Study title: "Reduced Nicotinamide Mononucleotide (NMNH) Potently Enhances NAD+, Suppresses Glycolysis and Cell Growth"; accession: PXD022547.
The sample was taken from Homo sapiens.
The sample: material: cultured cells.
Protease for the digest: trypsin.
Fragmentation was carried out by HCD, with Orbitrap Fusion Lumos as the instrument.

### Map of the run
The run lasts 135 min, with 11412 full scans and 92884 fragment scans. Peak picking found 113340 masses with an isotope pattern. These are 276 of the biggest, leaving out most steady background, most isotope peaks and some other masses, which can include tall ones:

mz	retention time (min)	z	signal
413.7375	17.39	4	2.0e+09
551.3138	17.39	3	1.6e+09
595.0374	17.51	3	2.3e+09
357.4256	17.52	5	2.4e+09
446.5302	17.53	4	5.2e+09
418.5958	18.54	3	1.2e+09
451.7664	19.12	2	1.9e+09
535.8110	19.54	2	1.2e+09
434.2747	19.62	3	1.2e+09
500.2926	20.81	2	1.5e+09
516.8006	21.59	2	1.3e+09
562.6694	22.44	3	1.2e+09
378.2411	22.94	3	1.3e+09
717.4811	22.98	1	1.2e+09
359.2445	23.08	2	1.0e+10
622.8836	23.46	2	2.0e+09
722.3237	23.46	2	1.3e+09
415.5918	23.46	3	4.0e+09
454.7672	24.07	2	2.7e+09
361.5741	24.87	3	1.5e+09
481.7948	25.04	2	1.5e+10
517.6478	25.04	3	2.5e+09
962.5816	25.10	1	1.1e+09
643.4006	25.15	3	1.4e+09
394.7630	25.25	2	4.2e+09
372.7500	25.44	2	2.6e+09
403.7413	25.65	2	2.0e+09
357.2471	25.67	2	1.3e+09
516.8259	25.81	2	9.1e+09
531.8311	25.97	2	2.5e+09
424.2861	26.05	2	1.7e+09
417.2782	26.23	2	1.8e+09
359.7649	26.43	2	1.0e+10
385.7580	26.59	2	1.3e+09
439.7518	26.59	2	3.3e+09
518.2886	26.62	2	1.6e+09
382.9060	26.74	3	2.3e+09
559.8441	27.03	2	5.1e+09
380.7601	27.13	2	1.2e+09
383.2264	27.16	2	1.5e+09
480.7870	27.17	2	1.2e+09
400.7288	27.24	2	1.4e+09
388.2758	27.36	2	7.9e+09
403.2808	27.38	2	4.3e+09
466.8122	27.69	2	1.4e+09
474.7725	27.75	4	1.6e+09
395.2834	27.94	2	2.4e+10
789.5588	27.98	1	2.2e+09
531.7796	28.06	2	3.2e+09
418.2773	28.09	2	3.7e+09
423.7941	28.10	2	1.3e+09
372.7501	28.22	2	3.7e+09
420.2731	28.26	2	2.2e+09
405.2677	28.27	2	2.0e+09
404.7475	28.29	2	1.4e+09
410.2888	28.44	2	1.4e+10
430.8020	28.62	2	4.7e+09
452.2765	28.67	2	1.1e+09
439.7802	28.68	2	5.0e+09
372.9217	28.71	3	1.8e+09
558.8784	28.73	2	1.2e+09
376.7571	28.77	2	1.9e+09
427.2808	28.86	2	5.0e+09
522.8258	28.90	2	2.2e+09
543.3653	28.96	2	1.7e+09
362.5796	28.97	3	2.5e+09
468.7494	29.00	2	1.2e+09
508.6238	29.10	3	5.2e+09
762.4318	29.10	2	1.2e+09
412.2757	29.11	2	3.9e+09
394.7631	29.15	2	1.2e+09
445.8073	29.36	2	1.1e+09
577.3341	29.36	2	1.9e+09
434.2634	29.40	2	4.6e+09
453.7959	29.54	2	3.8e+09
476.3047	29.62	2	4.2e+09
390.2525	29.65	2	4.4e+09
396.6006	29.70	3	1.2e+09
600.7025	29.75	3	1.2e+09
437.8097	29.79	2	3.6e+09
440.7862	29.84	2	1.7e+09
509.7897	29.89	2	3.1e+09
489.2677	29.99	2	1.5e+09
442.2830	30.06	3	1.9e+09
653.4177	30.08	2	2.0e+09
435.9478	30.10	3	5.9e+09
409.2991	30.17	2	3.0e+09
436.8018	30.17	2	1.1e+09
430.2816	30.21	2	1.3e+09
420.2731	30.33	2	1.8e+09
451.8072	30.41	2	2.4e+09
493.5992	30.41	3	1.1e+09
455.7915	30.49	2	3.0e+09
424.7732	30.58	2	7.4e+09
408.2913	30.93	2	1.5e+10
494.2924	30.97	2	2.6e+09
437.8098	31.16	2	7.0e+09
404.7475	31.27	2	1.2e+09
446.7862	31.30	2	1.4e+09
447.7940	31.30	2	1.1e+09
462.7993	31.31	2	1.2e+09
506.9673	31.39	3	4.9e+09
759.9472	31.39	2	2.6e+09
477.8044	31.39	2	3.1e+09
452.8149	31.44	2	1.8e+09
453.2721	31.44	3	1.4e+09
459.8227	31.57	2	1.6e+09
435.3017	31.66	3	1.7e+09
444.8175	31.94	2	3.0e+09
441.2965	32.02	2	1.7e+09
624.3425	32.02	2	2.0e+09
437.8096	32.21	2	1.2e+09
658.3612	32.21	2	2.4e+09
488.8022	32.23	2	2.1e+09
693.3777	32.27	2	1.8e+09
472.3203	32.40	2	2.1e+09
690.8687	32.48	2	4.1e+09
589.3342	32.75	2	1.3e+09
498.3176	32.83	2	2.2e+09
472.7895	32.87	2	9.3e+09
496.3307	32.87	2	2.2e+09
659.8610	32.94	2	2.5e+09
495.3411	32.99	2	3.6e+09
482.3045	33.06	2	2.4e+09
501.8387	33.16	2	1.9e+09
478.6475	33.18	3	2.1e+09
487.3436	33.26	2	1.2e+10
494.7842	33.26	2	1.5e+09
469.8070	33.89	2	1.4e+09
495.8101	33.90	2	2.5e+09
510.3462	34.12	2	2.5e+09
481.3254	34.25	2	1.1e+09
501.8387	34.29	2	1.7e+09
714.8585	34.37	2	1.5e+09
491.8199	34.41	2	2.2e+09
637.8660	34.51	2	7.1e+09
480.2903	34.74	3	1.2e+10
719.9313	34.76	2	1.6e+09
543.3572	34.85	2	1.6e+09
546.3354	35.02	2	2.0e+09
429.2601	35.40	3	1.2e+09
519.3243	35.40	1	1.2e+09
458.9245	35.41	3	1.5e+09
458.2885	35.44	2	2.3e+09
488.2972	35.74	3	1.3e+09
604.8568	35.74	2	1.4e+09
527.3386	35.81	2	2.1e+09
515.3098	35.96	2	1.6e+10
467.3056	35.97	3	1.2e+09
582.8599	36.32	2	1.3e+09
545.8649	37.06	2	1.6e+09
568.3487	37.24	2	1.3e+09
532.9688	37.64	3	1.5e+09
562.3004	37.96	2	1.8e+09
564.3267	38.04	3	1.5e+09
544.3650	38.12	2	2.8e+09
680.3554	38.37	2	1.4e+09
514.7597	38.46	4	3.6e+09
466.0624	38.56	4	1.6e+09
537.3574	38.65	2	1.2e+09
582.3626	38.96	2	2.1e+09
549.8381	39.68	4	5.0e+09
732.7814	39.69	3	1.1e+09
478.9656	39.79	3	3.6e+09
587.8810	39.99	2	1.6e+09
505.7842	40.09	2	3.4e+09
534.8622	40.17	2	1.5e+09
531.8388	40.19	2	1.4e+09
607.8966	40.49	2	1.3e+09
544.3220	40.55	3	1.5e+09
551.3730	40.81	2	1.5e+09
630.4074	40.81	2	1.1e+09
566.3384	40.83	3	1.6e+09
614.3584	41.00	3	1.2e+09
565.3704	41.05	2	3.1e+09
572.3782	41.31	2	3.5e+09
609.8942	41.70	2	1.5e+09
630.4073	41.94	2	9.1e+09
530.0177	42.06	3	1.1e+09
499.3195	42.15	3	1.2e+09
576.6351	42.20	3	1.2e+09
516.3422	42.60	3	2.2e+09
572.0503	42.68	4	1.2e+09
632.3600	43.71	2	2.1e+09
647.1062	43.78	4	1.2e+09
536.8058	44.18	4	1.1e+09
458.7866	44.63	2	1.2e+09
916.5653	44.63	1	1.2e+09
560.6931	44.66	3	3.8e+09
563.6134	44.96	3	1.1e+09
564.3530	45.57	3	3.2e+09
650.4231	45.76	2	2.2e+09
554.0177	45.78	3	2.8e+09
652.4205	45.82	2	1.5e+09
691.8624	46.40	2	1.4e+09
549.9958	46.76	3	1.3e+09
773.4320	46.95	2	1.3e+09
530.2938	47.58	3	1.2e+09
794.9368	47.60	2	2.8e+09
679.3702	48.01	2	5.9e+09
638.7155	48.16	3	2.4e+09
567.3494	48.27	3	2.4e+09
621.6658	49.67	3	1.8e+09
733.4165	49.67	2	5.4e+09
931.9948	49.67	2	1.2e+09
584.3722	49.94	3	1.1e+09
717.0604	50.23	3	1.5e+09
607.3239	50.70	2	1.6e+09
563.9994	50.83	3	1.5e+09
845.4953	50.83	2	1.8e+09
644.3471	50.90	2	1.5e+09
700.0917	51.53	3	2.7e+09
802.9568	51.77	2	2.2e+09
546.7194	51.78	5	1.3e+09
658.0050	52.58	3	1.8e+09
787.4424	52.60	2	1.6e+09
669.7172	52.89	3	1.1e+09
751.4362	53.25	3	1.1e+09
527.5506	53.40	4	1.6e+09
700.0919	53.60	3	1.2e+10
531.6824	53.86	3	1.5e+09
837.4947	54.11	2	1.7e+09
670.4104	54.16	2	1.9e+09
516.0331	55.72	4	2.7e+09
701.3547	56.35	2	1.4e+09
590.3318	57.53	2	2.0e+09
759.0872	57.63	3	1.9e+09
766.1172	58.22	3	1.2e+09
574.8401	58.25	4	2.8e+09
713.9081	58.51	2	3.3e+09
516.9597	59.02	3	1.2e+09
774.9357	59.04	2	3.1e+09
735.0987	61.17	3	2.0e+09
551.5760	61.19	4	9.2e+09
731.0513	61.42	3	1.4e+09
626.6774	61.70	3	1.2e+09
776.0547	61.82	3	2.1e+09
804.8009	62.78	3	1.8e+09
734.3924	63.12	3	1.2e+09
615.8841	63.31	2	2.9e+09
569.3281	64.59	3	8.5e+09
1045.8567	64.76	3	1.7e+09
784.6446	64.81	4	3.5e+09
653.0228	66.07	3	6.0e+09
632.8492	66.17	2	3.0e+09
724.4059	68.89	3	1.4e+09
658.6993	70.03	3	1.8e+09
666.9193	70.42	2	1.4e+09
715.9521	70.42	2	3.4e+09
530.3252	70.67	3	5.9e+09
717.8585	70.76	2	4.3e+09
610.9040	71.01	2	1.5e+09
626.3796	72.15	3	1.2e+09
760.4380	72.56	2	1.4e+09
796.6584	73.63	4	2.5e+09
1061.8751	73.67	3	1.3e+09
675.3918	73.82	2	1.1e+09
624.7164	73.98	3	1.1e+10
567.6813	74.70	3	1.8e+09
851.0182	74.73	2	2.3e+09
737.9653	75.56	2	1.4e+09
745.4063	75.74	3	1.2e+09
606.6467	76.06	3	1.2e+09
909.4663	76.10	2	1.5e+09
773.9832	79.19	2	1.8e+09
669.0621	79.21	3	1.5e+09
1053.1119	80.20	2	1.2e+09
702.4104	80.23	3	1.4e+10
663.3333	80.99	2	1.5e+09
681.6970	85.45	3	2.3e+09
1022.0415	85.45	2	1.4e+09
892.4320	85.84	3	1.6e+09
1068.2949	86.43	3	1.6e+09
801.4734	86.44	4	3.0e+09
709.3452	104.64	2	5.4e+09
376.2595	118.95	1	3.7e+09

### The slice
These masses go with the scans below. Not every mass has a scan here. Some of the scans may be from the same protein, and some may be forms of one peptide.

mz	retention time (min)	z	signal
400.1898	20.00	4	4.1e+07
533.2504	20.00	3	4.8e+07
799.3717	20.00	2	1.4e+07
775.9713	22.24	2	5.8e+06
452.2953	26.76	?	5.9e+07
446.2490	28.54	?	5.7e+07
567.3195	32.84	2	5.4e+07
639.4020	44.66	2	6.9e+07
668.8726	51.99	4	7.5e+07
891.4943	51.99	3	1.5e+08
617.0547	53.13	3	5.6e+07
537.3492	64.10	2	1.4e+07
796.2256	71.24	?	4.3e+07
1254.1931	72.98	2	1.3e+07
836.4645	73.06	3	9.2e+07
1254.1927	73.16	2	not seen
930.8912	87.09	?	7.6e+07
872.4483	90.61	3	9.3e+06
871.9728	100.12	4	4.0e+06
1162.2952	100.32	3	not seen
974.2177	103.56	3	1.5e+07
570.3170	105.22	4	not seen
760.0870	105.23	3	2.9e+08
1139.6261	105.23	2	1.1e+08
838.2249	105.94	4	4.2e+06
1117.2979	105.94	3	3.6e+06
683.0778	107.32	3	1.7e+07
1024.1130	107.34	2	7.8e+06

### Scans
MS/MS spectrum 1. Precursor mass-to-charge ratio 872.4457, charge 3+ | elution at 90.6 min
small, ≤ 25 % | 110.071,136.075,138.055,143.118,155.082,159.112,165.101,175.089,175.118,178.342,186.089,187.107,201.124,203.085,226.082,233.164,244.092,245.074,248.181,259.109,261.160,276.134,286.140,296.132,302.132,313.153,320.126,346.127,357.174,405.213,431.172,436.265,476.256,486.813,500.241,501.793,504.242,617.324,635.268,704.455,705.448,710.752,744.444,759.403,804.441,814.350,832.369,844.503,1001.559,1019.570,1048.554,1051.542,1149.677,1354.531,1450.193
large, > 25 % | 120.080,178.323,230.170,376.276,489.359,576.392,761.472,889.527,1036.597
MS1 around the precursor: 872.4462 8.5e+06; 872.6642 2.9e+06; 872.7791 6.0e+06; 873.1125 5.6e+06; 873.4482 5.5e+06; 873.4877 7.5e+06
Suggested sequence: SVDETTQAMAFDGIIFQGQSLK[+229.1629]
Probability correct: 99%
Also possible: nothing close
From: Splicing factor U2AF 65 kDa subunit (U2AF2, P26368)
Annotated peaks: 761.472 -> y5 | 376.276 -> y1 | 576.392 -> y3 | 120.080 -> immonium F | 489.359 -> y2 | 230.170 -> intact tag | 1036.597 -> y7 | 889.527 -> y6 | 276.134 -> internal-FQ | 704.455 -> y4 | 1149.677 -> y8 | 159.112 -> a2 | 814.350 -> b8-H2O | 233.164 -> internal-IF-CO | 436.265 -> y6-H2O^2 | 320.126 -> internal-FDG | 1019.570 -> y7-NH3 | 286.140 -> internal-DGI | 832.369 -> b8 | 346.127 -> internal-DET | 744.444 -> y5-NH3 | 261.160 -> internal-IF | 201.124 -> internal-SL | 302.132 -> b3 | 186.089 -> internal-QG | 187.107 -> b2 | 203.085 -> internal-AM | 431.172 -> b4 | 175.089 -> internal-AM-CO

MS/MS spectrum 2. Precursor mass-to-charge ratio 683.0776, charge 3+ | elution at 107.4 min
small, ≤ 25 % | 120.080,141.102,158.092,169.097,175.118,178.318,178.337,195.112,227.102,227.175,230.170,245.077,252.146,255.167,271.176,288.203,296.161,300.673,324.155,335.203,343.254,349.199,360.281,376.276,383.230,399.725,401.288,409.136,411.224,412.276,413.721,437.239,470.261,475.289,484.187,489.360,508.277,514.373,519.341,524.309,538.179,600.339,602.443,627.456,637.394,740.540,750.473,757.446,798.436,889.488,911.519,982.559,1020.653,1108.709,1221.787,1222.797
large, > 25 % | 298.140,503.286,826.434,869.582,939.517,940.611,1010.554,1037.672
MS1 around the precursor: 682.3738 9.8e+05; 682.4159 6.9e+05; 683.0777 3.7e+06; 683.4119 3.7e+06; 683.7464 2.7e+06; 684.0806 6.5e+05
Suggested sequence: [+229.1629]-LC[+57.0215]PPELAPAELLLLLR
Probability correct: 99%
Also possible: nothing close
From: BLOC-2 complex member HPS6 (HPS6, Q86YV9)
Annotated peaks: 826.434 -> b5 | 1037.672 -> y9 | 503.286 -> b2 | 1010.554 -> b7 | 869.582 -> y7 | 939.517 -> b6 | 298.140 -> internal-PAE | 940.611 -> y8 | 627.456 -> y5 | 740.540 -> y6 | 514.373 -> y4 | 169.097 -> internal-AP | 411.224 -> internal-PELA | 141.102 -> internal-AP-CO | 175.118 -> y1 | 324.155 -> internal-PPE | 519.341 -> y9^2 | 1108.709 -> y10 | 343.254 -> b1 | 230.170 -> intact tag | 600.339 -> b3 | 798.436 -> a5 | 401.288 -> y3 | 288.203 -> y2 | 637.394 -> internal-PAELLL | 475.289 -> a2 | 524.309 -> internal-PAELL | 508.277 -> internal-PPELA | 1222.797 -> y11+i | 227.102 -> internal-PE | 911.519 -> a6 | 982.559 -> a7 | 437.239 -> internal-PPEL | 195.112 -> internal-PP | 484.187 -> internal-C[+57.0215]PPE | 1221.787 -> y11 | 271.176 -> y2-NH3 | 158.092 -> y1-NH3 | 227.175 -> internal-LL | 1020.653 -> y9-NH3

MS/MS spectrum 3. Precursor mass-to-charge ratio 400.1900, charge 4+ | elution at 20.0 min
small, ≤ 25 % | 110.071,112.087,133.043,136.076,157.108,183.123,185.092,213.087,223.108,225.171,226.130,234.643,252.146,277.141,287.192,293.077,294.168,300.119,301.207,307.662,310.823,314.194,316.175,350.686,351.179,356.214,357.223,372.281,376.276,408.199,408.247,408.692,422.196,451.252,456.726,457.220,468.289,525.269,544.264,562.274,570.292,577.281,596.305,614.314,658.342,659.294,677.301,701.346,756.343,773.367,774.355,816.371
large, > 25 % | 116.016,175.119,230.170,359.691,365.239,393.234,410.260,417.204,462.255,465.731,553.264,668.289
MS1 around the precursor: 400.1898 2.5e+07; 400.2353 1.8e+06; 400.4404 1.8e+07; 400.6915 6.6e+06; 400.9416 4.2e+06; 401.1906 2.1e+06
Suggested sequence: [+229.1629]-YC[+57.0215]DPDSYHRR
Probability correct: 99%
Also possible: nothing close
From: Splicing factor U2AF 65 kDa subunit (U2AF2, P26368)
Annotated peaks: 359.691 -> y5^2 | 465.731 -> y7^2 | 230.170 -> intact tag | 393.234 -> b1 | 175.119 -> y1 | 417.204 -> y6^2 | 668.289 -> b3 | 553.264 -> b2 | 365.239 -> a1 | 136.076 -> immonium Y | 451.252 -> y3-NH3 | 110.071 -> immonium H | 525.269 -> a2 | 457.220 -> y7-NH3^2 | 816.371 -> y6-NH3 | 701.346 -> y5-NH3 | 351.179 -> y5-NH3^2 | 408.692 -> y6-NH3^2 | 185.092 -> internal-DP-CO | 213.087 -> internal-DP | 133.043 -> immonium C(cam) | 226.130 -> y3-NH3^2 | 614.314 -> y4-NH3 | 316.175 -> y4^2 | 234.643 -> y3^2 | 307.662 -> y4-NH3^2 | 314.194 -> y2-NH3 | 456.726 -> y7-H2O^2 | 310.823 -> y7^3 | 544.264 -> internal-SYHR | 756.343 -> internal-PDSYHR | 408.199 -> y6-H2O^2 | 300.119 -> internal-PDS | 157.108 -> y1-H2O | 112.087 -> immonium R-NH3 | 350.686 -> y5-H2O^2 | 294.168 -> internal-HR

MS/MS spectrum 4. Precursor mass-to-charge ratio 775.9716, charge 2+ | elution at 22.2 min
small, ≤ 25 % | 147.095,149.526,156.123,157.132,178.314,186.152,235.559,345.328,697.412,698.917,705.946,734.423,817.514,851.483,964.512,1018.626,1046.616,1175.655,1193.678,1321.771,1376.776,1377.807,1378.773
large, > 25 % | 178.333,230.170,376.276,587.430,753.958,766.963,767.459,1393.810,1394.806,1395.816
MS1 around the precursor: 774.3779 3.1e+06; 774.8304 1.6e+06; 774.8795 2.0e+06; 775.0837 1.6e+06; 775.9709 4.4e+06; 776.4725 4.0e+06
Suggested sequence: [+229.1629]-K[+229.1629]TETQEK[+229.1629]
Probability correct: 40%
Also possible: nothing close
From: Thymosin beta-4 (TMSB4X, P62328) (or a close relative), if the peptide is right
Annotated peaks: 230.170 -> intact tag | 767.459 -> precursor-NH3^2 | 766.963 -> precursor-H2O^2 | 376.276 -> y1 | 587.430 -> b1 | 964.512 -> y6 | 1175.655 -> b6 | 734.423 -> y4 | 817.514 -> b3 | 1046.616 -> b5 | 1018.626 -> a5

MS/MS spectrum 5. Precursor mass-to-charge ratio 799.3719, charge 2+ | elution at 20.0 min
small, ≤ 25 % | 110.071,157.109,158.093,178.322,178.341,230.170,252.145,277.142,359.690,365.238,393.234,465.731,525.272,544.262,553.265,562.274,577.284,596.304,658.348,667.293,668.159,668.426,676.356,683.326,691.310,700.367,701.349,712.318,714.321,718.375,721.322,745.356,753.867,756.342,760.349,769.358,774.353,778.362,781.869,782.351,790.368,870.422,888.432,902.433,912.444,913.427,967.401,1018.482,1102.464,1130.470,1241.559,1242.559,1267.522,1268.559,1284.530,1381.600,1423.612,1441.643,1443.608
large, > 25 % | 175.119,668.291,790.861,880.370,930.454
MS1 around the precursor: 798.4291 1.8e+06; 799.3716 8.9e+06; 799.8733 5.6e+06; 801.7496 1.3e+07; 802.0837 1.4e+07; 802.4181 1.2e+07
The same neutral mass as scan 3, in a different charge state and at about the same time. Recurring here: that scan's b1, b2, b3, y1, y5^2 and y7^2.
Suggested sequence: [+229.1629]-YC[+57.0215]DPDSYHRR
Probability correct: 99%
Also possible: nothing close
From: Splicing factor U2AF 65 kDa subunit (U2AF2, P26368)
Annotated peaks: 668.291 -> b3 | 175.119 -> y1 | 790.861 -> precursor-NH3^2 | 930.454 -> y7 | 880.370 -> b5 | 230.170 -> intact tag | 718.375 -> y5 | 913.427 -> y7-NH3 | 756.342 -> internal-PDSYHR | 790.368 -> precursor-H2O^2 | 912.444 -> y7-H2O | 465.731 -> y7^2 | 701.349 -> y5-NH3 | 712.318 -> b9^2 | 393.234 -> b1 | 1423.612 -> b9 | 544.262 -> internal-SYHR | 553.265 -> b2 | 365.238 -> a1 | 110.071 -> immonium H | 1130.470 -> b7 | 967.401 -> b6 | 525.272 -> a2 | 1102.464 -> a7 | 1267.522 -> b8 | 359.690 -> y5^2 | 157.109 -> y1-H2O | 158.093 -> y1-NH3 | 700.367 -> y5-H2O

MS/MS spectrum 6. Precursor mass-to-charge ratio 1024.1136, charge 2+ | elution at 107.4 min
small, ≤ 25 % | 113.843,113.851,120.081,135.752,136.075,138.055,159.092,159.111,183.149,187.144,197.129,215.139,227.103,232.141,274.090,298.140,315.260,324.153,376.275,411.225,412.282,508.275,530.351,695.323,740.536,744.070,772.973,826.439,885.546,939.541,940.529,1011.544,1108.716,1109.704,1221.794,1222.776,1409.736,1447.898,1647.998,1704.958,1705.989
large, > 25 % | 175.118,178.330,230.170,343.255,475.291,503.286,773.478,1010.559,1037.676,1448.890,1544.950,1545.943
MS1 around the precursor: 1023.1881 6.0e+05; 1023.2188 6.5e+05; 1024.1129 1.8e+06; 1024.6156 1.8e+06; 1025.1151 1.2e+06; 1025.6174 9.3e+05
The same neutral mass as scan 2, in a different charge state and at about the same time. Shared peaks include that scan's b2, b5, b7, y1, y6, y9, y10 and y11.
Suggested sequence: [+229.1629]-LC[+57.0215]PPELAPAELLLLLR
Probability correct: 99%
Also possible: nothing close
From: BLOC-2 complex member HPS6 (HPS6, Q86YV9)
Annotated peaks: 503.286 -> b2 | 230.170 -> intact tag | 1545.943 -> y14+i | 343.255 -> b1 | 1544.950 -> y14 | 475.291 -> a2 | 1037.676 -> y9 | 1010.559 -> b7 | 175.118 -> y1 | 1448.890 -> y13+i | 315.260 -> a1 | 298.140 -> internal-PAE | 772.973 -> y14^2 | 1447.898 -> y13 | 1108.716 -> y10 | 411.225 -> internal-PELA | 508.275 -> internal-PPELA | 1221.794 -> y11 | 826.439 -> b5 | 1704.958 -> y15 | 740.536 -> y6 | 227.103 -> internal-PE

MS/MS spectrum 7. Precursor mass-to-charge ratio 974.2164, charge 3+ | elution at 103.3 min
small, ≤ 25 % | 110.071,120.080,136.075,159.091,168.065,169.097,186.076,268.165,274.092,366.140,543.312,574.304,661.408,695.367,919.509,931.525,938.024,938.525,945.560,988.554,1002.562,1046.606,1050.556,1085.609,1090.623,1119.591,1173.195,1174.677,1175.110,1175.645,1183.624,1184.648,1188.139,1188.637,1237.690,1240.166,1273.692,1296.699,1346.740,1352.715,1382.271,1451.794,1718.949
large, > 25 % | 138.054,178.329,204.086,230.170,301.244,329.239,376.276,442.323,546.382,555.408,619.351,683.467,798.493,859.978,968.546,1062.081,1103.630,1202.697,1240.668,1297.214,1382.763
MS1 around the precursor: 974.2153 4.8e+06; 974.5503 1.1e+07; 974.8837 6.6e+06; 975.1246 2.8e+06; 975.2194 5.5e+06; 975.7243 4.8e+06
Suggested sequence: [+229.1629]-VILQDFTGVPAVVDFAAMRDAVK[+229.1629]
Probability correct: 99%
Also possible: nothing close
From: Cytoplasmic aconitate hydratase (ACO1, P21399)
Annotated peaks: 619.351 -> y9^2 | 859.978 -> y14^2 | 230.170 -> intact tag | 442.323 -> b2 | 329.239 -> b1 | 798.493 -> b5 | 1202.697 -> b9 | 1103.630 -> b8 | 555.408 -> b3 | 1240.668 -> y21^2+i | 1062.081 -> y18^2 | 301.244 -> a1 | 376.276 -> y1 | 546.382 -> y3 | 683.467 -> b4 | 968.546 -> precursor-NH3^3 | 120.080 -> immonium F | 938.525 -> y16^2+i | 1237.690 -> y9 | 1718.949 -> y14 | 1119.591 -> y19^2 | 1046.606 -> b7 | 988.554 -> y17^2 | 1188.637 -> b20^2+i | 938.024 -> y16^2 | 1183.624 -> y20^2 | 1240.166 -> y21^2 | 945.560 -> b6 | 1296.699 -> y22^2 | 1451.794 -> y11 | 1352.715 -> y10 | 661.408 -> y4 | 1175.110 -> y20-NH3^2 | 268.165 -> internal-VPA | 931.525 -> y6-NH3 | 1188.139 -> b20^2 | 169.097 -> internal-PA | 1002.562 -> y7-NH3 | 1090.623 -> y8

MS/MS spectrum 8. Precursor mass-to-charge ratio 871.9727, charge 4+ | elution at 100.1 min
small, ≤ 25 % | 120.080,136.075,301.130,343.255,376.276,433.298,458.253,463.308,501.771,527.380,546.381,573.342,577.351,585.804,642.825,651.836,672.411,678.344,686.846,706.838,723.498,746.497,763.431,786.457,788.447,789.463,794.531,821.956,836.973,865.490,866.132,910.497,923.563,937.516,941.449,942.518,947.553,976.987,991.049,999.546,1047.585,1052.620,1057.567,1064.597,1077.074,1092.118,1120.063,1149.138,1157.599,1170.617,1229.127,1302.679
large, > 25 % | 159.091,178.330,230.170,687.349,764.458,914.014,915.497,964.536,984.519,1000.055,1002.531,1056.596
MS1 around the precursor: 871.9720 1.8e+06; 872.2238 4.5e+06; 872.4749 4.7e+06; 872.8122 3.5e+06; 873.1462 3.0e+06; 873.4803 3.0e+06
Suggested sequence: [+229.1629]-IETVNESWNALATPSDK[+229.1629]LFFWNSK[+229.1629]
Probability correct: 99%
Also possible: nothing close
From: Cytoplasmic aconitate hydratase (ACO1, P21399)
Annotated peaks: 914.014 -> y11^2 | 1002.531 -> b7 | 1000.055 -> y13^2 | 964.536 -> y12^2 | 159.091 -> immonium W | 984.519 -> b7-H2O | 915.497 -> b6 | 764.458 -> y8^2 | 1056.596 -> y14^2 | 230.170 -> intact tag | 672.411 -> b4 | 376.276 -> y1 | 786.457 -> b5 | 763.431 -> y4 | 910.497 -> y5 | 991.049 -> y13-H2O^2 | 577.351 -> y3 | 1092.118 -> y15^2 | 1057.567 -> y6 | 573.342 -> b3 | 463.308 -> y2 | 301.130 -> internal-WN | 1149.138 -> y16^2 | 1047.585 -> y14-H2O^2 | 865.490 -> y10^2 | 120.080 -> immonium F | 343.255 -> b1
Probable second peptide in the scan: [+229.1629]-LIAPVAEEEATVPNNK[+229.1629]ITVVGVGQVGM[+15.9949]AC[+57.0215]AISILGK[+229.1629] [z=5] - 433.298 -> y2 | 546.381 -> y3 | 723.498 -> b5 | 746.497 -> y5 | 794.531 -> b6 | 1052.620 -> b8

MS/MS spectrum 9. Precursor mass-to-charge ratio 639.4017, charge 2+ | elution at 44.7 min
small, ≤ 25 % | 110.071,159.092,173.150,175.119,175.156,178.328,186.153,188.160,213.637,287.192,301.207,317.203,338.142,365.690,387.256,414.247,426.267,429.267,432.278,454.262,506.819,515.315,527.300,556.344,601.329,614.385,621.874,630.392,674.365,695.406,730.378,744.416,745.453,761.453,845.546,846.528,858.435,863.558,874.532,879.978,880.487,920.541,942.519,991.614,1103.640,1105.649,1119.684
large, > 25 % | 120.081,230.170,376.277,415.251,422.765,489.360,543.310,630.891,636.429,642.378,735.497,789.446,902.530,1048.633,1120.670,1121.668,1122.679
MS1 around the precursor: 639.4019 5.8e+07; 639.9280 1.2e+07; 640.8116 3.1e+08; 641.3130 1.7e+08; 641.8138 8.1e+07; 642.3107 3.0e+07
Suggested sequence: [+229.1629]-GQQVFLK[+229.1629]
Probability correct: 99%
Also possible: nothing close
From: Cytoplasmic aconitate hydratase (ACO1, P21399) (or a close relative)
Annotated peaks: 230.170 -> intact tag | 376.277 -> y1 | 636.429 -> y3 | 543.310 -> b3 | 789.446 -> b5 | 642.378 -> b4 | 902.530 -> b6 | 489.360 -> y2 | 415.251 -> b2 | 630.891 -> precursor-NH3^2 | 120.081 -> immonium F | 735.497 -> y4 | 614.385 -> a4 | 863.558 -> y5 | 287.192 -> b1 | 515.315 -> a3 | 387.256 -> a2 | 761.453 -> a5 | 630.392 -> precursor-H2O^2 | 991.614 -> y6 | 846.528 -> y5-NH3 | 874.532 -> a6 | 432.278 -> y5^2

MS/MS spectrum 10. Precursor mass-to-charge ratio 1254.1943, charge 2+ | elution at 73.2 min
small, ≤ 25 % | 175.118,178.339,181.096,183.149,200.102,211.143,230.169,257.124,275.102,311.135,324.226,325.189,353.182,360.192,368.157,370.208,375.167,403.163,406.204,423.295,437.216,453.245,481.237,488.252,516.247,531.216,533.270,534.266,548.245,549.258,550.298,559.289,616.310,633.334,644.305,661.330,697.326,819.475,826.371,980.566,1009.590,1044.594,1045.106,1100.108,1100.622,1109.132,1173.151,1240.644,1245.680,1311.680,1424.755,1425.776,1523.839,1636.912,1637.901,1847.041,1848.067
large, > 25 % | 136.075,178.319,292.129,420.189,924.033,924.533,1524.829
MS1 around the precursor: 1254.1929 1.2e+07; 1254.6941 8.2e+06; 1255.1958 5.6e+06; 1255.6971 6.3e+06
Suggested sequence: YQQAGLPLIVLAGK[+229.1629]EYGAGSSR
Probability correct: 99%
Also possible: nothing close
From: Cytoplasmic aconitate hydratase (ACO1, P21399)
Annotated peaks: 292.129 -> b2 | 924.033 -> y16^2 | 136.075 -> immonium Y | 420.189 -> b3 | 1240.644 -> y10 | 1311.680 -> y11 | 1523.839 -> y13 | 1424.755 -> y12 | 257.124 -> internal-QQ | 697.326 -> y7 | 548.245 -> b5 | 534.266 -> y6 | 230.169 -> intact tag | 275.102 -> b2-NH3 | 1637.901 -> y14+i | 175.118 -> y1 | 661.330 -> b6 | 211.143 -> internal-LP | 324.226 -> internal-LPL | 633.334 -> a6 | 1847.041 -> y16 | 403.163 -> b3-NH3 | 200.102 -> internal-QA | 1245.680 -> precursor-NH3^2 | 183.149 -> internal-LP-CO | 1044.594 -> y19^2 | 370.208 -> internal-QAGL | 1636.912 -> y14 | 644.305 -> b6-NH3 | 826.371 -> y8 | 1100.108 -> y20-NH3^2 | 516.247 -> y6-H2O | 531.216 -> b5-NH3 | 406.204 -> y4 | 423.295 -> internal-PLIV | 980.566 -> y17^2

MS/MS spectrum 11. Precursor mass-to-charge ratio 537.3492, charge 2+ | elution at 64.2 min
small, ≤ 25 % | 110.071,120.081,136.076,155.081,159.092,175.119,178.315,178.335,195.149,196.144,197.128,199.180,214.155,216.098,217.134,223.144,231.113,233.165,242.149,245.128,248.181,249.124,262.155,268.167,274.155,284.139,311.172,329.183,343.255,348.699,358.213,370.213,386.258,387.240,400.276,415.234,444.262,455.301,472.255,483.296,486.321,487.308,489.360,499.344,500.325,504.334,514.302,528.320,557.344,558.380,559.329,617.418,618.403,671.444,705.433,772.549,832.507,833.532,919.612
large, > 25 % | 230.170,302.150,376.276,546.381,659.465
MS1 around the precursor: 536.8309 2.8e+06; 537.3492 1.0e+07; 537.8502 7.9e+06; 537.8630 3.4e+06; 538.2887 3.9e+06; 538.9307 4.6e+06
Suggested sequence: GPFLLGIK[+229.1629]
Probability correct: 99%
Also possible: nothing close
From: Cytoplasmic aconitate hydratase (ACO1, P21399)
Annotated peaks: 546.381 -> y3 | 659.465 -> y4 | 376.276 -> y1 | 302.150 -> b3 | 230.170 -> intact tag | 120.081 -> immonium F | 387.240 -> a4 | 772.549 -> y5 | 155.081 -> b2 | 489.360 -> y2 | 217.134 -> internal-PF-CO | 415.234 -> b4 | 274.155 -> a3 | 919.612 -> y6 | 500.325 -> y7-NH3^2 | 245.128 -> internal-PF | 528.320 -> b5 | 284.139 -> b3-H2O | 358.213 -> internal-PFL

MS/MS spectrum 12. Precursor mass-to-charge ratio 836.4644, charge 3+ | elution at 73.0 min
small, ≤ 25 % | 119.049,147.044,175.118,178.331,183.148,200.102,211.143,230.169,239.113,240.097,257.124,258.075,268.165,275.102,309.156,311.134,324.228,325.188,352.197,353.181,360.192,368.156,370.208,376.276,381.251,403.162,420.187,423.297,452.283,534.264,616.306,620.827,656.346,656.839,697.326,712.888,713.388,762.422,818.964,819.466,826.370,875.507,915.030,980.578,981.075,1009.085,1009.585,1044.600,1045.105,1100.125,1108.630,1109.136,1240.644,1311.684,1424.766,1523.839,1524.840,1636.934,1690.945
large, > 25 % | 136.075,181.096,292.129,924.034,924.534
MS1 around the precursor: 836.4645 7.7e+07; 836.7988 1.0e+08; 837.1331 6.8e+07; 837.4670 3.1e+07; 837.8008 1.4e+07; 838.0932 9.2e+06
Same neutral mass as scan 10, at another charge and at about the same time. Recurring here: scan 10's y10, y11, y12, y13, y14, y16^2, y17^2 and y19^2.
Suggested sequence: YQQAGLPLIVLAGK[+229.1629]EYGAGSSR
Probability correct: 99%
Also possible: nothing close
From: Cytoplasmic aconitate hydratase (ACO1, P21399)
Annotated peaks: 924.534 -> y16^2+i | 136.075 -> immonium Y | 924.034 -> y16^2 | 292.129 -> b2 | 1045.105 -> y19^2+i | 211.143 -> internal-LP | 324.228 -> internal-LPL | 1240.644 -> y10 | 1311.684 -> y11 | 1109.136 -> y20^2+i | 183.148 -> internal-LP-CO | 819.466 -> y14^2+i | 762.422 -> y13^2 | 1424.766 -> y12 | 818.964 -> y14^2 | 257.124 -> internal-QQ | 1044.600 -> y19^2 | 713.388 -> y12^2+i | 423.297 -> internal-PLIV | 1524.840 -> y13+i | 712.888 -> y12^2 | 1523.839 -> y13 | 697.326 -> y7 | 420.187 -> b3 | 1009.085 -> y18^2 | 230.169 -> intact tag | 200.102 -> internal-QA | 275.102 -> b2-NH3 | 656.346 -> y11^2 | 620.827 -> y10^2 | 1108.630 -> y20^2 | 875.507 -> y15^2 | 981.075 -> y17^2+i | 1100.125 -> y20-NH3^2 | 534.264 -> y6 | 826.370 -> y8 | 403.162 -> b3-NH3 | 370.208 -> internal-QAGL | 980.578 -> y17^2 | 175.118 -> y1 | 915.030 -> y16-H2O^2 | 1636.934 -> y14 | 268.165 -> internal-GLP | 381.251 -> internal-GLPL

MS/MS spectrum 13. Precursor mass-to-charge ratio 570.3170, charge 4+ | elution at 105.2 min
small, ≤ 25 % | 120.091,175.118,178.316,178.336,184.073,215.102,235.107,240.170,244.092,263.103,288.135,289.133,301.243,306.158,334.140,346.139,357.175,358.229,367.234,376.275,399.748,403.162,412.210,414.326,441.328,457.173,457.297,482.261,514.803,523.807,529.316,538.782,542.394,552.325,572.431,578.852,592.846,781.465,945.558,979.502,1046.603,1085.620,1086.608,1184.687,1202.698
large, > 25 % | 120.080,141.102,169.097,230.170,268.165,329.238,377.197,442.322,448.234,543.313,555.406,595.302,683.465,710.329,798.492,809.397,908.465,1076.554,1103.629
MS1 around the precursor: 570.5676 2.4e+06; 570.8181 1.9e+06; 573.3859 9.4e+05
Against scan 7, this peptide measures about 642.39 Da lighter. Shared peaks include scan 7's b2, b3, b4, b5, b6, b7, b8 and b9. Shifted by that mass: scan 7's y8 to 448.234 (y4 here), y9 to 595.302 (y5 here), y10 to 710.329 (y6 here), y11 to 809.397 (y7 here), y14 to 1076.554 (y10 here).
Suggested sequence: [+229.1629]-VILQDFTGVPAVVDFAAMR
Probability correct: 99%
Also possible: nothing close
From: Cytoplasmic aconitate hydratase (ACO1, P21399)
Annotated peaks: 798.492 -> b5 | 710.329 -> y6 | 120.080 -> immonium F | 442.322 -> b2 | 595.302 -> y5 | 555.406 -> b3 | 809.397 -> y7 | 1076.554 -> y10 | 169.097 -> internal-PA | 448.234 -> y4 | 1103.629 -> b8 | 268.165 -> internal-VPA | 908.465 -> y8 | 329.238 -> b1 | 683.465 -> b4 | 141.102 -> internal-PA-CO | 377.197 -> y3 | 230.170 -> intact tag | 1202.698 -> b9 | 175.118 -> y1 | 235.107 -> internal-DF-CO | 979.502 -> y9 | 538.782 -> y10^2 | 482.261 -> internal-PAVVD | 945.558 -> b6 | 244.092 -> internal-QD | 1085.620 -> b8-H2O | 1046.603 -> b7 | 1184.687 -> b9-H2O | 289.133 -> y2-NH3 | 301.243 -> a1 | 1086.608 -> b8-NH3 | 367.234 -> internal-VPAV | 306.158 -> y2 | 334.140 -> internal-DFA | 414.326 -> a2 | 215.102 -> internal-VD | 781.465 -> b5-NH3 | 263.103 -> internal-DF | 357.175 -> internal-LQD

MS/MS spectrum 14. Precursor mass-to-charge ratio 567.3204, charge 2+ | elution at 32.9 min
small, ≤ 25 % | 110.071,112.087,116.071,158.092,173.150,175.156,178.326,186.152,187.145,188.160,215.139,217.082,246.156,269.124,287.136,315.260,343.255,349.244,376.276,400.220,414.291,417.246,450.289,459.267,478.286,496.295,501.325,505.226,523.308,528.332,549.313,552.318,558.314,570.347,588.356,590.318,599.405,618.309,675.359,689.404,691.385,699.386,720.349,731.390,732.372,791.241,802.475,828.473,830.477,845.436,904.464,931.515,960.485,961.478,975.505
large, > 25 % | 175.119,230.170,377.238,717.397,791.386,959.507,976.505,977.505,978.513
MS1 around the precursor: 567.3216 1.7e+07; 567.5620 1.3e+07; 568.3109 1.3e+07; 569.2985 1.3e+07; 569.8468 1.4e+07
Suggested sequence: [+229.1629]-LASSELER
Probability correct: 99%
Also possible: nothing close
From: Transcription factor JunB (JUNB, P17275)
Annotated peaks: 230.170 -> intact tag | 175.119 -> y1 | 717.397 -> b5 | 791.386 -> y7 | 959.507 -> b7 | 343.255 -> b1 | 830.477 -> b6 | 417.246 -> y3 | 315.260 -> a1 | 689.404 -> a5 | 158.092 -> y1-NH3 | 588.356 -> b4 | 558.314 -> precursor-H2O^2 | 414.291 -> b2 | 720.349 -> y6 | 501.325 -> b3 | 570.347 -> b4-H2O | 287.136 -> y2-NH3 | 400.220 -> y3-NH3 | 699.386 -> b5-H2O | 112.087 -> immonium R-NH3

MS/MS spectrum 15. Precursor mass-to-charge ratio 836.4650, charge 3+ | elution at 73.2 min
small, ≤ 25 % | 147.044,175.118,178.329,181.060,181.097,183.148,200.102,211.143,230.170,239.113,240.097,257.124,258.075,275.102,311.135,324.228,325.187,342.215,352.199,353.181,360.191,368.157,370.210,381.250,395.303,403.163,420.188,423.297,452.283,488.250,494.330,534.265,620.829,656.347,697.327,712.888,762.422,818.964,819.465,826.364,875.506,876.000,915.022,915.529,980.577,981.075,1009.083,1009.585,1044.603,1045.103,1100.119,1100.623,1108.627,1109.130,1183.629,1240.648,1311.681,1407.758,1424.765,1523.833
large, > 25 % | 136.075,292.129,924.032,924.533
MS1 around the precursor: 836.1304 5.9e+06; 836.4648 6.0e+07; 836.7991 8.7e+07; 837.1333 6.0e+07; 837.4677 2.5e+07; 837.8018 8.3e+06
The same neutral mass as scan 10, in a different charge state and at about the same time. Shared peaks include that scan's y8, y10, y11, y12, y13, y16^2, y17^2 and y19^2.
Suggested sequence: YQQAGLPLIVLAGK[+229.1629]EYGAGSSR
Probability correct: 99%
Also possible: nothing close
From: Cytoplasmic aconitate hydratase (ACO1, P21399)
Annotated peaks: 924.533 -> y16^2+i | 924.032 -> y16^2 | 136.075 -> immonium Y | 292.129 -> b2 | 1009.585 -> y18^2+i | 211.143 -> internal-LP | 1045.103 -> y19^2+i | 324.228 -> internal-LPL | 1240.648 -> y10 | 183.148 -> internal-LP-CO | 1311.681 -> y11 | 819.465 -> y14^2+i | 1424.765 -> y12 | 1109.130 -> y20^2+i | 762.422 -> y13^2 | 712.888 -> y12^2 | 257.124 -> internal-QQ | 1044.603 -> y19^2 | 1009.083 -> y18^2 | 697.327 -> y7 | 420.188 -> b3 | 275.102 -> b2-NH3 | 1523.833 -> y13 | 818.964 -> y14^2 | 423.297 -> internal-PLIV | 656.347 -> y11^2 | 200.102 -> internal-QA | 1100.623 -> y20-NH3^2+i | 230.170 -> intact tag | 981.075 -> y17^2+i | 1108.627 -> y20^2 | 876.000 -> y15^2+i | 620.829 -> y10^2 | 826.364 -> y8 | 1100.119 -> y20-NH3^2 | 370.210 -> internal-QAGL | 534.265 -> y6 | 175.118 -> y1 | 980.577 -> y17^2 | 875.506 -> y15^2 | 381.250 -> internal-GLPL | 915.529 -> y16-NH3^2 | 403.163 -> b3-NH3 | 1183.629 -> y9 | 1407.758 -> y12-NH3 | 915.022 -> y16-H2O^2

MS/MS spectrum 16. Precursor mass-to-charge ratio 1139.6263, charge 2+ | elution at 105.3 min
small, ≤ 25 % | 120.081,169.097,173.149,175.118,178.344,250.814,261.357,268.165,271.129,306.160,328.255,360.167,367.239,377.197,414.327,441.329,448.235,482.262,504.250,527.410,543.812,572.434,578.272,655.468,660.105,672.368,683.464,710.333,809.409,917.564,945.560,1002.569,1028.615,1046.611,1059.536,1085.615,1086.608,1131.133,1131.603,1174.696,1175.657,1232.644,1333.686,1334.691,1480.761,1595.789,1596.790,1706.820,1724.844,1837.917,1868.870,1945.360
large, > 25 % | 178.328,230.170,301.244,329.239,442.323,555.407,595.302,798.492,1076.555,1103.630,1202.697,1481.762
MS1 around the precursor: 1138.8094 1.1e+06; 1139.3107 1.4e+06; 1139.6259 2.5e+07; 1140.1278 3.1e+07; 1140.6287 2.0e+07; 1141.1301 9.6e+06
Same neutral mass as scan 13, at another charge and at about the same time. Recurring here: scan 13's b9, y1, y2, y3, y4, y5, y6 and y10.
Suggested sequence: [+229.1629]-VILQDFTGVPAVVDFAAMR
Probability correct: 99%
Also possible: nothing close
From: Cytoplasmic aconitate hydratase (ACO1, P21399)
Annotated peaks: 329.239 -> b1 | 595.302 -> y5 | 442.323 -> b2 | 230.170 -> intact tag | 798.492 -> b5 | 1076.555 -> y10 | 301.244 -> a1 | 555.407 -> b3 | 1202.697 -> b9 | 1481.762 -> y14+i | 1103.630 -> b8 | 175.118 -> y1 | 683.464 -> b4 | 1480.761 -> y14 | 1232.644 -> y12 | 1334.691 -> y13+i | 945.560 -> b6 | 1333.686 -> y13 | 268.165 -> internal-VPA | 1046.611 -> b7 | 414.327 -> a2 | 482.262 -> internal-PAVVD | 1174.696 -> a9 | 655.468 -> a4 | 710.333 -> y6 | 1595.789 -> y15 | 448.235 -> y4 | 1086.608 -> b8-NH3 | 527.410 -> a3 | 169.097 -> internal-PA | 1085.615 -> b8-H2O | 1706.820 -> y16-NH3 | 578.272 -> y5-NH3 | 120.081 -> immonium F | 917.564 -> a6 | 1059.536 -> y10-NH3 | 377.197 -> y3 | 360.167 -> y3-NH3 | 306.160 -> y2

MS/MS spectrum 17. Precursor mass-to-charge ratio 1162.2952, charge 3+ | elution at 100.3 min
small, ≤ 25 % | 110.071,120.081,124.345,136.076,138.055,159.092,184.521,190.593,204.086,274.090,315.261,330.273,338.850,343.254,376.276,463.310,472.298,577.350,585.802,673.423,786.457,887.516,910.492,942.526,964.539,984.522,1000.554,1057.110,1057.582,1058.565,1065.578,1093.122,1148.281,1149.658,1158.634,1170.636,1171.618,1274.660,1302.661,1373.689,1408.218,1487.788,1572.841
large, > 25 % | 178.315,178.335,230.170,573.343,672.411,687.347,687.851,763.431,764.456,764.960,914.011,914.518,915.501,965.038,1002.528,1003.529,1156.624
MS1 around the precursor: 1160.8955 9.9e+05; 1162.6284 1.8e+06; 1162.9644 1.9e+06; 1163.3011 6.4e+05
The same neutral mass as scan 8, in a different charge state and at about the same time. Recurring here: scan 8's y2, y3, y4, y5, y6, y8^2, y11^2 and y12^2.
Suggested sequence: [+229.1629]-IETVNESWNALATPSDK[+229.1629]LFFWNSK[+229.1629]
Probability correct: 99%
Also possible: nothing close
From: Cytoplasmic aconitate hydratase (ACO1, P21399)
Annotated peaks: 230.170 -> intact tag | 764.960 -> y8^2+i | 915.501 -> b6 | 764.456 -> y8^2 | 1003.529 -> b7+i | 1002.528 -> b7 | 672.411 -> b4 | 1156.624 -> precursor-NH3^3 | 763.431 -> y4 | 573.343 -> b3 | 965.038 -> y12^2+i | 914.011 -> y11^2 | 472.298 -> b2 | 910.492 -> y5 | 376.276 -> y1 | 159.092 -> immonium W | 577.350 -> y3 | 1057.582 -> y6 | 786.457 -> b5 | 343.254 -> b1 | 315.261 -> a1 | 1373.689 -> b10 | 964.539 -> y12^2 | 463.310 -> y2 | 1170.636 -> y7 | 984.522 -> b7-H2O | 1302.661 -> b9 | 1274.660 -> a9 | 120.081 -> immonium F

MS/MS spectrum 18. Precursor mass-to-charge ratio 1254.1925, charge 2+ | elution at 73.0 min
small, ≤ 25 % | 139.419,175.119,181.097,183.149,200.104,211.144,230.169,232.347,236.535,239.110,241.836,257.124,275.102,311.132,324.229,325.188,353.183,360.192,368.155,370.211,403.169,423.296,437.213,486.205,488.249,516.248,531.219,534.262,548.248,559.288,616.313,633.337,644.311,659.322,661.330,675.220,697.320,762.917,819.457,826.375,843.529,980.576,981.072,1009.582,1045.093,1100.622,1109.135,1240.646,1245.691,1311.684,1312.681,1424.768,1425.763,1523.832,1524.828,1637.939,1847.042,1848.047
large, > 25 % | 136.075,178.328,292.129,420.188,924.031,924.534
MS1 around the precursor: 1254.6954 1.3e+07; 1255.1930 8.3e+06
The same neutral mass as scan 12, in a different charge state and at about the same time. Recurring here: scan 12's y7, y8, y10, y11, y12, y13, y16^2 and y17^2.
Suggested sequence: YQQAGLPLIVLAGK[+229.1629]EYGAGSSR
Probability correct: 99%
Also possible: nothing close
From: Cytoplasmic aconitate hydratase (ACO1, P21399)
Annotated peaks: 292.129 -> b2 | 924.031 -> y16^2 | 136.075 -> immonium Y | 420.188 -> b3 | 1425.763 -> y12+i | 1524.828 -> y13+i | 1312.681 -> y11+i | 1240.646 -> y10 | 1424.768 -> y12 | 1848.047 -> y16+i | 1311.684 -> y11 | 257.124 -> internal-QAG | 697.320 -> y7 | 1523.832 -> y13 | 548.248 -> b5 | 661.330 -> b6 | 324.229 -> internal-LPL | 1847.042 -> y16 | 230.169 -> intact tag | 516.248 -> y6-H2O | 275.102 -> b2-NH3 | 534.262 -> y6 | 633.337 -> a6 | 826.375 -> y8 | 1245.691 -> precursor-NH3^2 | 175.119 -> y1 | 531.219 -> b5-NH3 | 980.576 -> y17^2 | 423.296 -> internal-PLIV

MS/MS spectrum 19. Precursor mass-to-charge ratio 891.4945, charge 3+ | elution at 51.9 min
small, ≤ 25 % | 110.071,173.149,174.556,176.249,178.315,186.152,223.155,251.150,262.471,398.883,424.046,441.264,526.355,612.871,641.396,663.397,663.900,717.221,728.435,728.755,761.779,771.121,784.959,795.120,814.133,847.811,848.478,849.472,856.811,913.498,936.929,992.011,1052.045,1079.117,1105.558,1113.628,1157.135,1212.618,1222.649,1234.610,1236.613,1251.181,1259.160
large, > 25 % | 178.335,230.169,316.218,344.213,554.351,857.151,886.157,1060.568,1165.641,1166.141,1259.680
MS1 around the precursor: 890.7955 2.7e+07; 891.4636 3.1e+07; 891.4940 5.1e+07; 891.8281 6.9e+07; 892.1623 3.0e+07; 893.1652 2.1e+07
Suggested sequence: [+229.1629]-NPLPSK[+229.1629]ETIEQEK[+229.1629]QAGES
Probability correct: 90%
Also possible: nothing close
From: Thymosin beta-4 (TMSB4X, P62328)
Annotated peaks: 230.169 -> intact tag | 344.213 -> b1 | 554.351 -> b3 | 316.218 -> a1 | 848.478 -> y6 | 663.900 -> b8^2+i | 663.397 -> b8^2 | 1105.558 -> y8 | 441.264 -> b2 | 526.355 -> a3 | 1234.610 -> y9 | 612.871 -> b7^2

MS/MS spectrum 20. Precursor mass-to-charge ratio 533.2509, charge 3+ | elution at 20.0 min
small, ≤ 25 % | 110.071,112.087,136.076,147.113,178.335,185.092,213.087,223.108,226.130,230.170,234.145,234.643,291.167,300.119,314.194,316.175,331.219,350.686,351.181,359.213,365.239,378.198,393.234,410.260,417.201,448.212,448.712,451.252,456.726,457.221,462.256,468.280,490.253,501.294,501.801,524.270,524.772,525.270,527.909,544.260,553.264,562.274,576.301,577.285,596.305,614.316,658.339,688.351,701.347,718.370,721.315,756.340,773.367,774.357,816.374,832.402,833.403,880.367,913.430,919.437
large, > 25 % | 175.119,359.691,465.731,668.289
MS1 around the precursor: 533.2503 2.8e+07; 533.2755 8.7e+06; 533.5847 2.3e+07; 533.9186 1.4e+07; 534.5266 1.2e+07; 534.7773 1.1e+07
Same neutral mass as scan 3, at another charge and at about the same time. Shared peaks include that scan's b2, b3, y1, y3^2, y4^2, y5^2, y6^2 and y7^2.
Suggested sequence: [+229.1629]-YC[+57.0215]DPDSYHRR
Probability correct: 99%
Also possible: nothing close
From: Splicing factor U2AF 65 kDa subunit (U2AF2, P26368)
Annotated peaks: 668.289 -> b3 | 465.731 -> y7^2 | 359.691 -> y5^2 | 175.119 -> y1 | 230.170 -> intact tag | 457.221 -> y7-NH3^2 | 880.367 -> b5 | 393.234 -> b1 | 451.252 -> y3-NH3 | 553.264 -> b2 | 136.076 -> immonium Y | 701.347 -> y5-NH3 | 816.374 -> y6-NH3 | 351.181 -> y5-NH3^2 | 213.087 -> internal-DP | 110.071 -> immonium H | 456.726 -> y7-H2O^2 | 833.403 -> y6 | 365.239 -> a1 | 756.340 -> internal-PDSYHR | 525.270 -> a2 | 185.092 -> internal-DP-CO | 350.686 -> y5-H2O^2 | 331.219 -> y2 | 718.370 -> y5 | 913.430 -> y7-NH3 | 300.119 -> internal-PDS | 234.643 -> y3^2 | 614.316 -> y4-NH3 | 314.194 -> y2-NH3 | 417.201 -> y6^2 | 316.175 -> y4^2 | 468.280 -> y3 | 226.130 -> y3-NH3^2 | 112.087 -> immonium R-NH3 | 544.260 -> internal-SYHR

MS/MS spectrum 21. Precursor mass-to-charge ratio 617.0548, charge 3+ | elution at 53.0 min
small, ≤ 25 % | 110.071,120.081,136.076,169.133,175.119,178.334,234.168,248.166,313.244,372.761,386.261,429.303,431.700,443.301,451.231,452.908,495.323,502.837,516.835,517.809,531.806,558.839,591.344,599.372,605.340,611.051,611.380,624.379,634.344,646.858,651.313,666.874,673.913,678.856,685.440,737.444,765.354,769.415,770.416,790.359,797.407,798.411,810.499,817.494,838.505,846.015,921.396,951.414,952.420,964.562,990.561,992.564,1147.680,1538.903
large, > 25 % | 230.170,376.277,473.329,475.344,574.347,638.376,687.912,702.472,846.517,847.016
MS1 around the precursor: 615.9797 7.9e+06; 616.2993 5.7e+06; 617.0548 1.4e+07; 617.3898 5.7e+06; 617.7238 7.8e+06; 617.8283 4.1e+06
Suggested sequence: no confident match

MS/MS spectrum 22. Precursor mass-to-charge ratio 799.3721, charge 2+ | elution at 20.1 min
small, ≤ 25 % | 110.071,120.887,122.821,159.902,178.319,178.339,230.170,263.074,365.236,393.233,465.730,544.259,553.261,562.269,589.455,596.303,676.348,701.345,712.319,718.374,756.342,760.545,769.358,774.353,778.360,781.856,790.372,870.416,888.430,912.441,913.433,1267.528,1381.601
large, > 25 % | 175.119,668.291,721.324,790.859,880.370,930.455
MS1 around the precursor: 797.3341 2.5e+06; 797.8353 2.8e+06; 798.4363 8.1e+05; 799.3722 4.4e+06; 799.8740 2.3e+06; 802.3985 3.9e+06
The same precursor as scan 5 and at about the same time. Shared peaks include scan 5's b3, b5, b8, b9^2, y1, y5, y7 and y7^2.
Suggested sequence: [+229.1629]-YC[+57.0215]DPDSYHRR
Probability correct: 99%
Also possible: nothing close
From: Splicing factor U2AF 65 kDa subunit (U2AF2, P26368)
Annotated peaks: 668.291 -> b3 | 175.119 -> y1 | 790.859 -> precursor-NH3^2 | 930.455 -> y7 | 880.370 -> b5 | 718.374 -> y5 | 230.170 -> intact tag | 756.342 -> internal-PDSYHR | 912.441 -> y7-H2O | 790.372 -> precursor-H2O^2 | 913.433 -> y7-NH3 | 465.730 -> y7^2 | 712.319 -> b9^2 | 701.345 -> y5-NH3 | 544.259 -> internal-SYHR | 393.233 -> b1 | 365.236 -> a1 | 1267.528 -> b8 | 110.071 -> immonium H | 553.261 -> b2

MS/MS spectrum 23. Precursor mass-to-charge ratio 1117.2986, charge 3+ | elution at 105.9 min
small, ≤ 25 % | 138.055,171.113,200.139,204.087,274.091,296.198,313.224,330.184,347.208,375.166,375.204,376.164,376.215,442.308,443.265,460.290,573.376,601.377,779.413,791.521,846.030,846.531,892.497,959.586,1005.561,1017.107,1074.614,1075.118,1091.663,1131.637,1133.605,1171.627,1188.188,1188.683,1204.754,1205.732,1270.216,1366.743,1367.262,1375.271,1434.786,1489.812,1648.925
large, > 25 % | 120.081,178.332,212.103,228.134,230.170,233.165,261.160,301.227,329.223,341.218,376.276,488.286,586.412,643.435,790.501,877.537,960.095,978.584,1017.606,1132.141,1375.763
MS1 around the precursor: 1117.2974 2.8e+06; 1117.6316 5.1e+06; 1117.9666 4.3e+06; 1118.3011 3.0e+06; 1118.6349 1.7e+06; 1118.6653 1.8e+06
Suggested sequence: LFIGGLPNYLNDDQVK[+229.1629]ELLTSFGPLK[+229.1629]
Probability correct: 99%
Also possible: nothing close
From: Splicing factor U2AF 65 kDa subunit (U2AF2, P26368)
Annotated peaks: 643.435 -> y4 | 233.165 -> a2 | 376.276 -> y1 | 230.170 -> intact tag | 586.412 -> y3 | 978.584 -> y7 | 261.160 -> b2 | 228.134 -> internal-IGG | 488.286 -> b5 | 877.537 -> y6 | 341.218 -> internal-IGGL | 1017.606 -> y14^2+i | 120.081 -> immonium F | 790.501 -> y5 | 375.166 -> internal-PNY | 460.290 -> a5 | 1188.683 -> y17^2+i | 375.204 -> internal-FIGG | 1091.663 -> y8 | 846.531 -> y11^2+i | 1017.107 -> y14^2 | 1075.118 -> y15^2+i | 1366.743 -> y20-NH3^2 | 959.586 -> y13^2 | 1188.188 -> y17^2 | 1204.754 -> y9 | 1375.271 -> y20^2 | 1131.637 -> y16^2 | 573.376 -> a6 | 846.030 -> y11^2 | 601.377 -> b6 | 1074.614 -> y15^2

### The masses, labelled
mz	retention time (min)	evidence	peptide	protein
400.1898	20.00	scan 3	[+229.1629]-YC[+57.0215]DPDSYHRR	U2AF2
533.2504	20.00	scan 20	[+229.1629]-YC[+57.0215]DPDSYHRR	U2AF2
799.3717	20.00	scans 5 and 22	[+229.1629]-YC[+57.0215]DPDSYHRR	U2AF2
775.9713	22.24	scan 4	[+229.1629]-K[+229.1629]TETQEK[+229.1629] (only a guess)	TMSB4X (or a close relative), if the peptide is right
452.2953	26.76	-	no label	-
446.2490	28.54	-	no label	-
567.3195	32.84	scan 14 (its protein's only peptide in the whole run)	[+229.1629]-LASSELER	JUNB (rests on one peptide)
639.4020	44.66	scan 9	[+229.1629]-GQQVFLK[+229.1629]	ACO1 (or a close relative)
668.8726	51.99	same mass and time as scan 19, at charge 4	[+229.1629]-NPLPSK[+229.1629]ETIEQEK[+229.1629]QAGES	TMSB4X
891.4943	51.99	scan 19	[+229.1629]-NPLPSK[+229.1629]ETIEQEK[+229.1629]QAGES	TMSB4X
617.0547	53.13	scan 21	no label	-
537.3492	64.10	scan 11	GPFLLGIK[+229.1629]	ACO1
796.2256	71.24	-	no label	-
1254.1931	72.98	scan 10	YQQAGLPLIVLAGK[+229.1629]EYGAGSSR	ACO1
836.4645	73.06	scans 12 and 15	YQQAGLPLIVLAGK[+229.1629]EYGAGSSR	ACO1
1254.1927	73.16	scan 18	YQQAGLPLIVLAGK[+229.1629]EYGAGSSR	ACO1
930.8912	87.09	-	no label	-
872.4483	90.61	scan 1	SVDETTQAMAFDGIIFQGQSLK[+229.1629]	U2AF2
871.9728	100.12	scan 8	[+229.1629]-IETVNESWNALATPSDK[+229.1629]LFFWNSK[+229.1629]	ACO1
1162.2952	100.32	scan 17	[+229.1629]-IETVNESWNALATPSDK[+229.1629]LFFWNSK[+229.1629]	ACO1
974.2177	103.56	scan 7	[+229.1629]-VILQDFTGVPAVVDFAAMRDAVK[+229.1629]	ACO1
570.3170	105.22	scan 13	[+229.1629]-VILQDFTGVPAVVDFAAMR	ACO1
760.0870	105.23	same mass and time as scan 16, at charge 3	[+229.1629]-VILQDFTGVPAVVDFAAMR	ACO1
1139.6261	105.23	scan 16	[+229.1629]-VILQDFTGVPAVVDFAAMR	ACO1
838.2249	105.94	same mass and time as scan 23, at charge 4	LFIGGLPNYLNDDQVK[+229.1629]ELLTSFGPLK[+229.1629]	U2AF2
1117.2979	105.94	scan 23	LFIGGLPNYLNDDQVK[+229.1629]ELLTSFGPLK[+229.1629]	U2AF2
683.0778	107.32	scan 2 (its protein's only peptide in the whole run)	[+229.1629]-LC[+57.0215]PPELAPAELLLLLR	HPS6 (rests on one peptide)
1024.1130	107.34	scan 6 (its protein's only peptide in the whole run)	[+229.1629]-LC[+57.0215]PPELAPAELLLLLR	HPS6 (rests on one peptide)

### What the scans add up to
- Scans 1, 3, 5, 20, 22 and 23: 3 peptides of Splicing factor U2AF 65 kDa subunit (U2AF2, P26368). These scans cover residues 204-225, 261-286 and 463-472 of its 475 residues.
- Scans 7, 8, 9, 10, 11, 12, 13, 15, 16, 17 and 18: 6 peptides of Cytoplasmic aconitate hydratase (ACO1, P21399). These scans cover residues 83-105, 581-587, 616-639, 759-780 and 786-793 of its 889 residues. 1 of the peptides could also come from a close relative.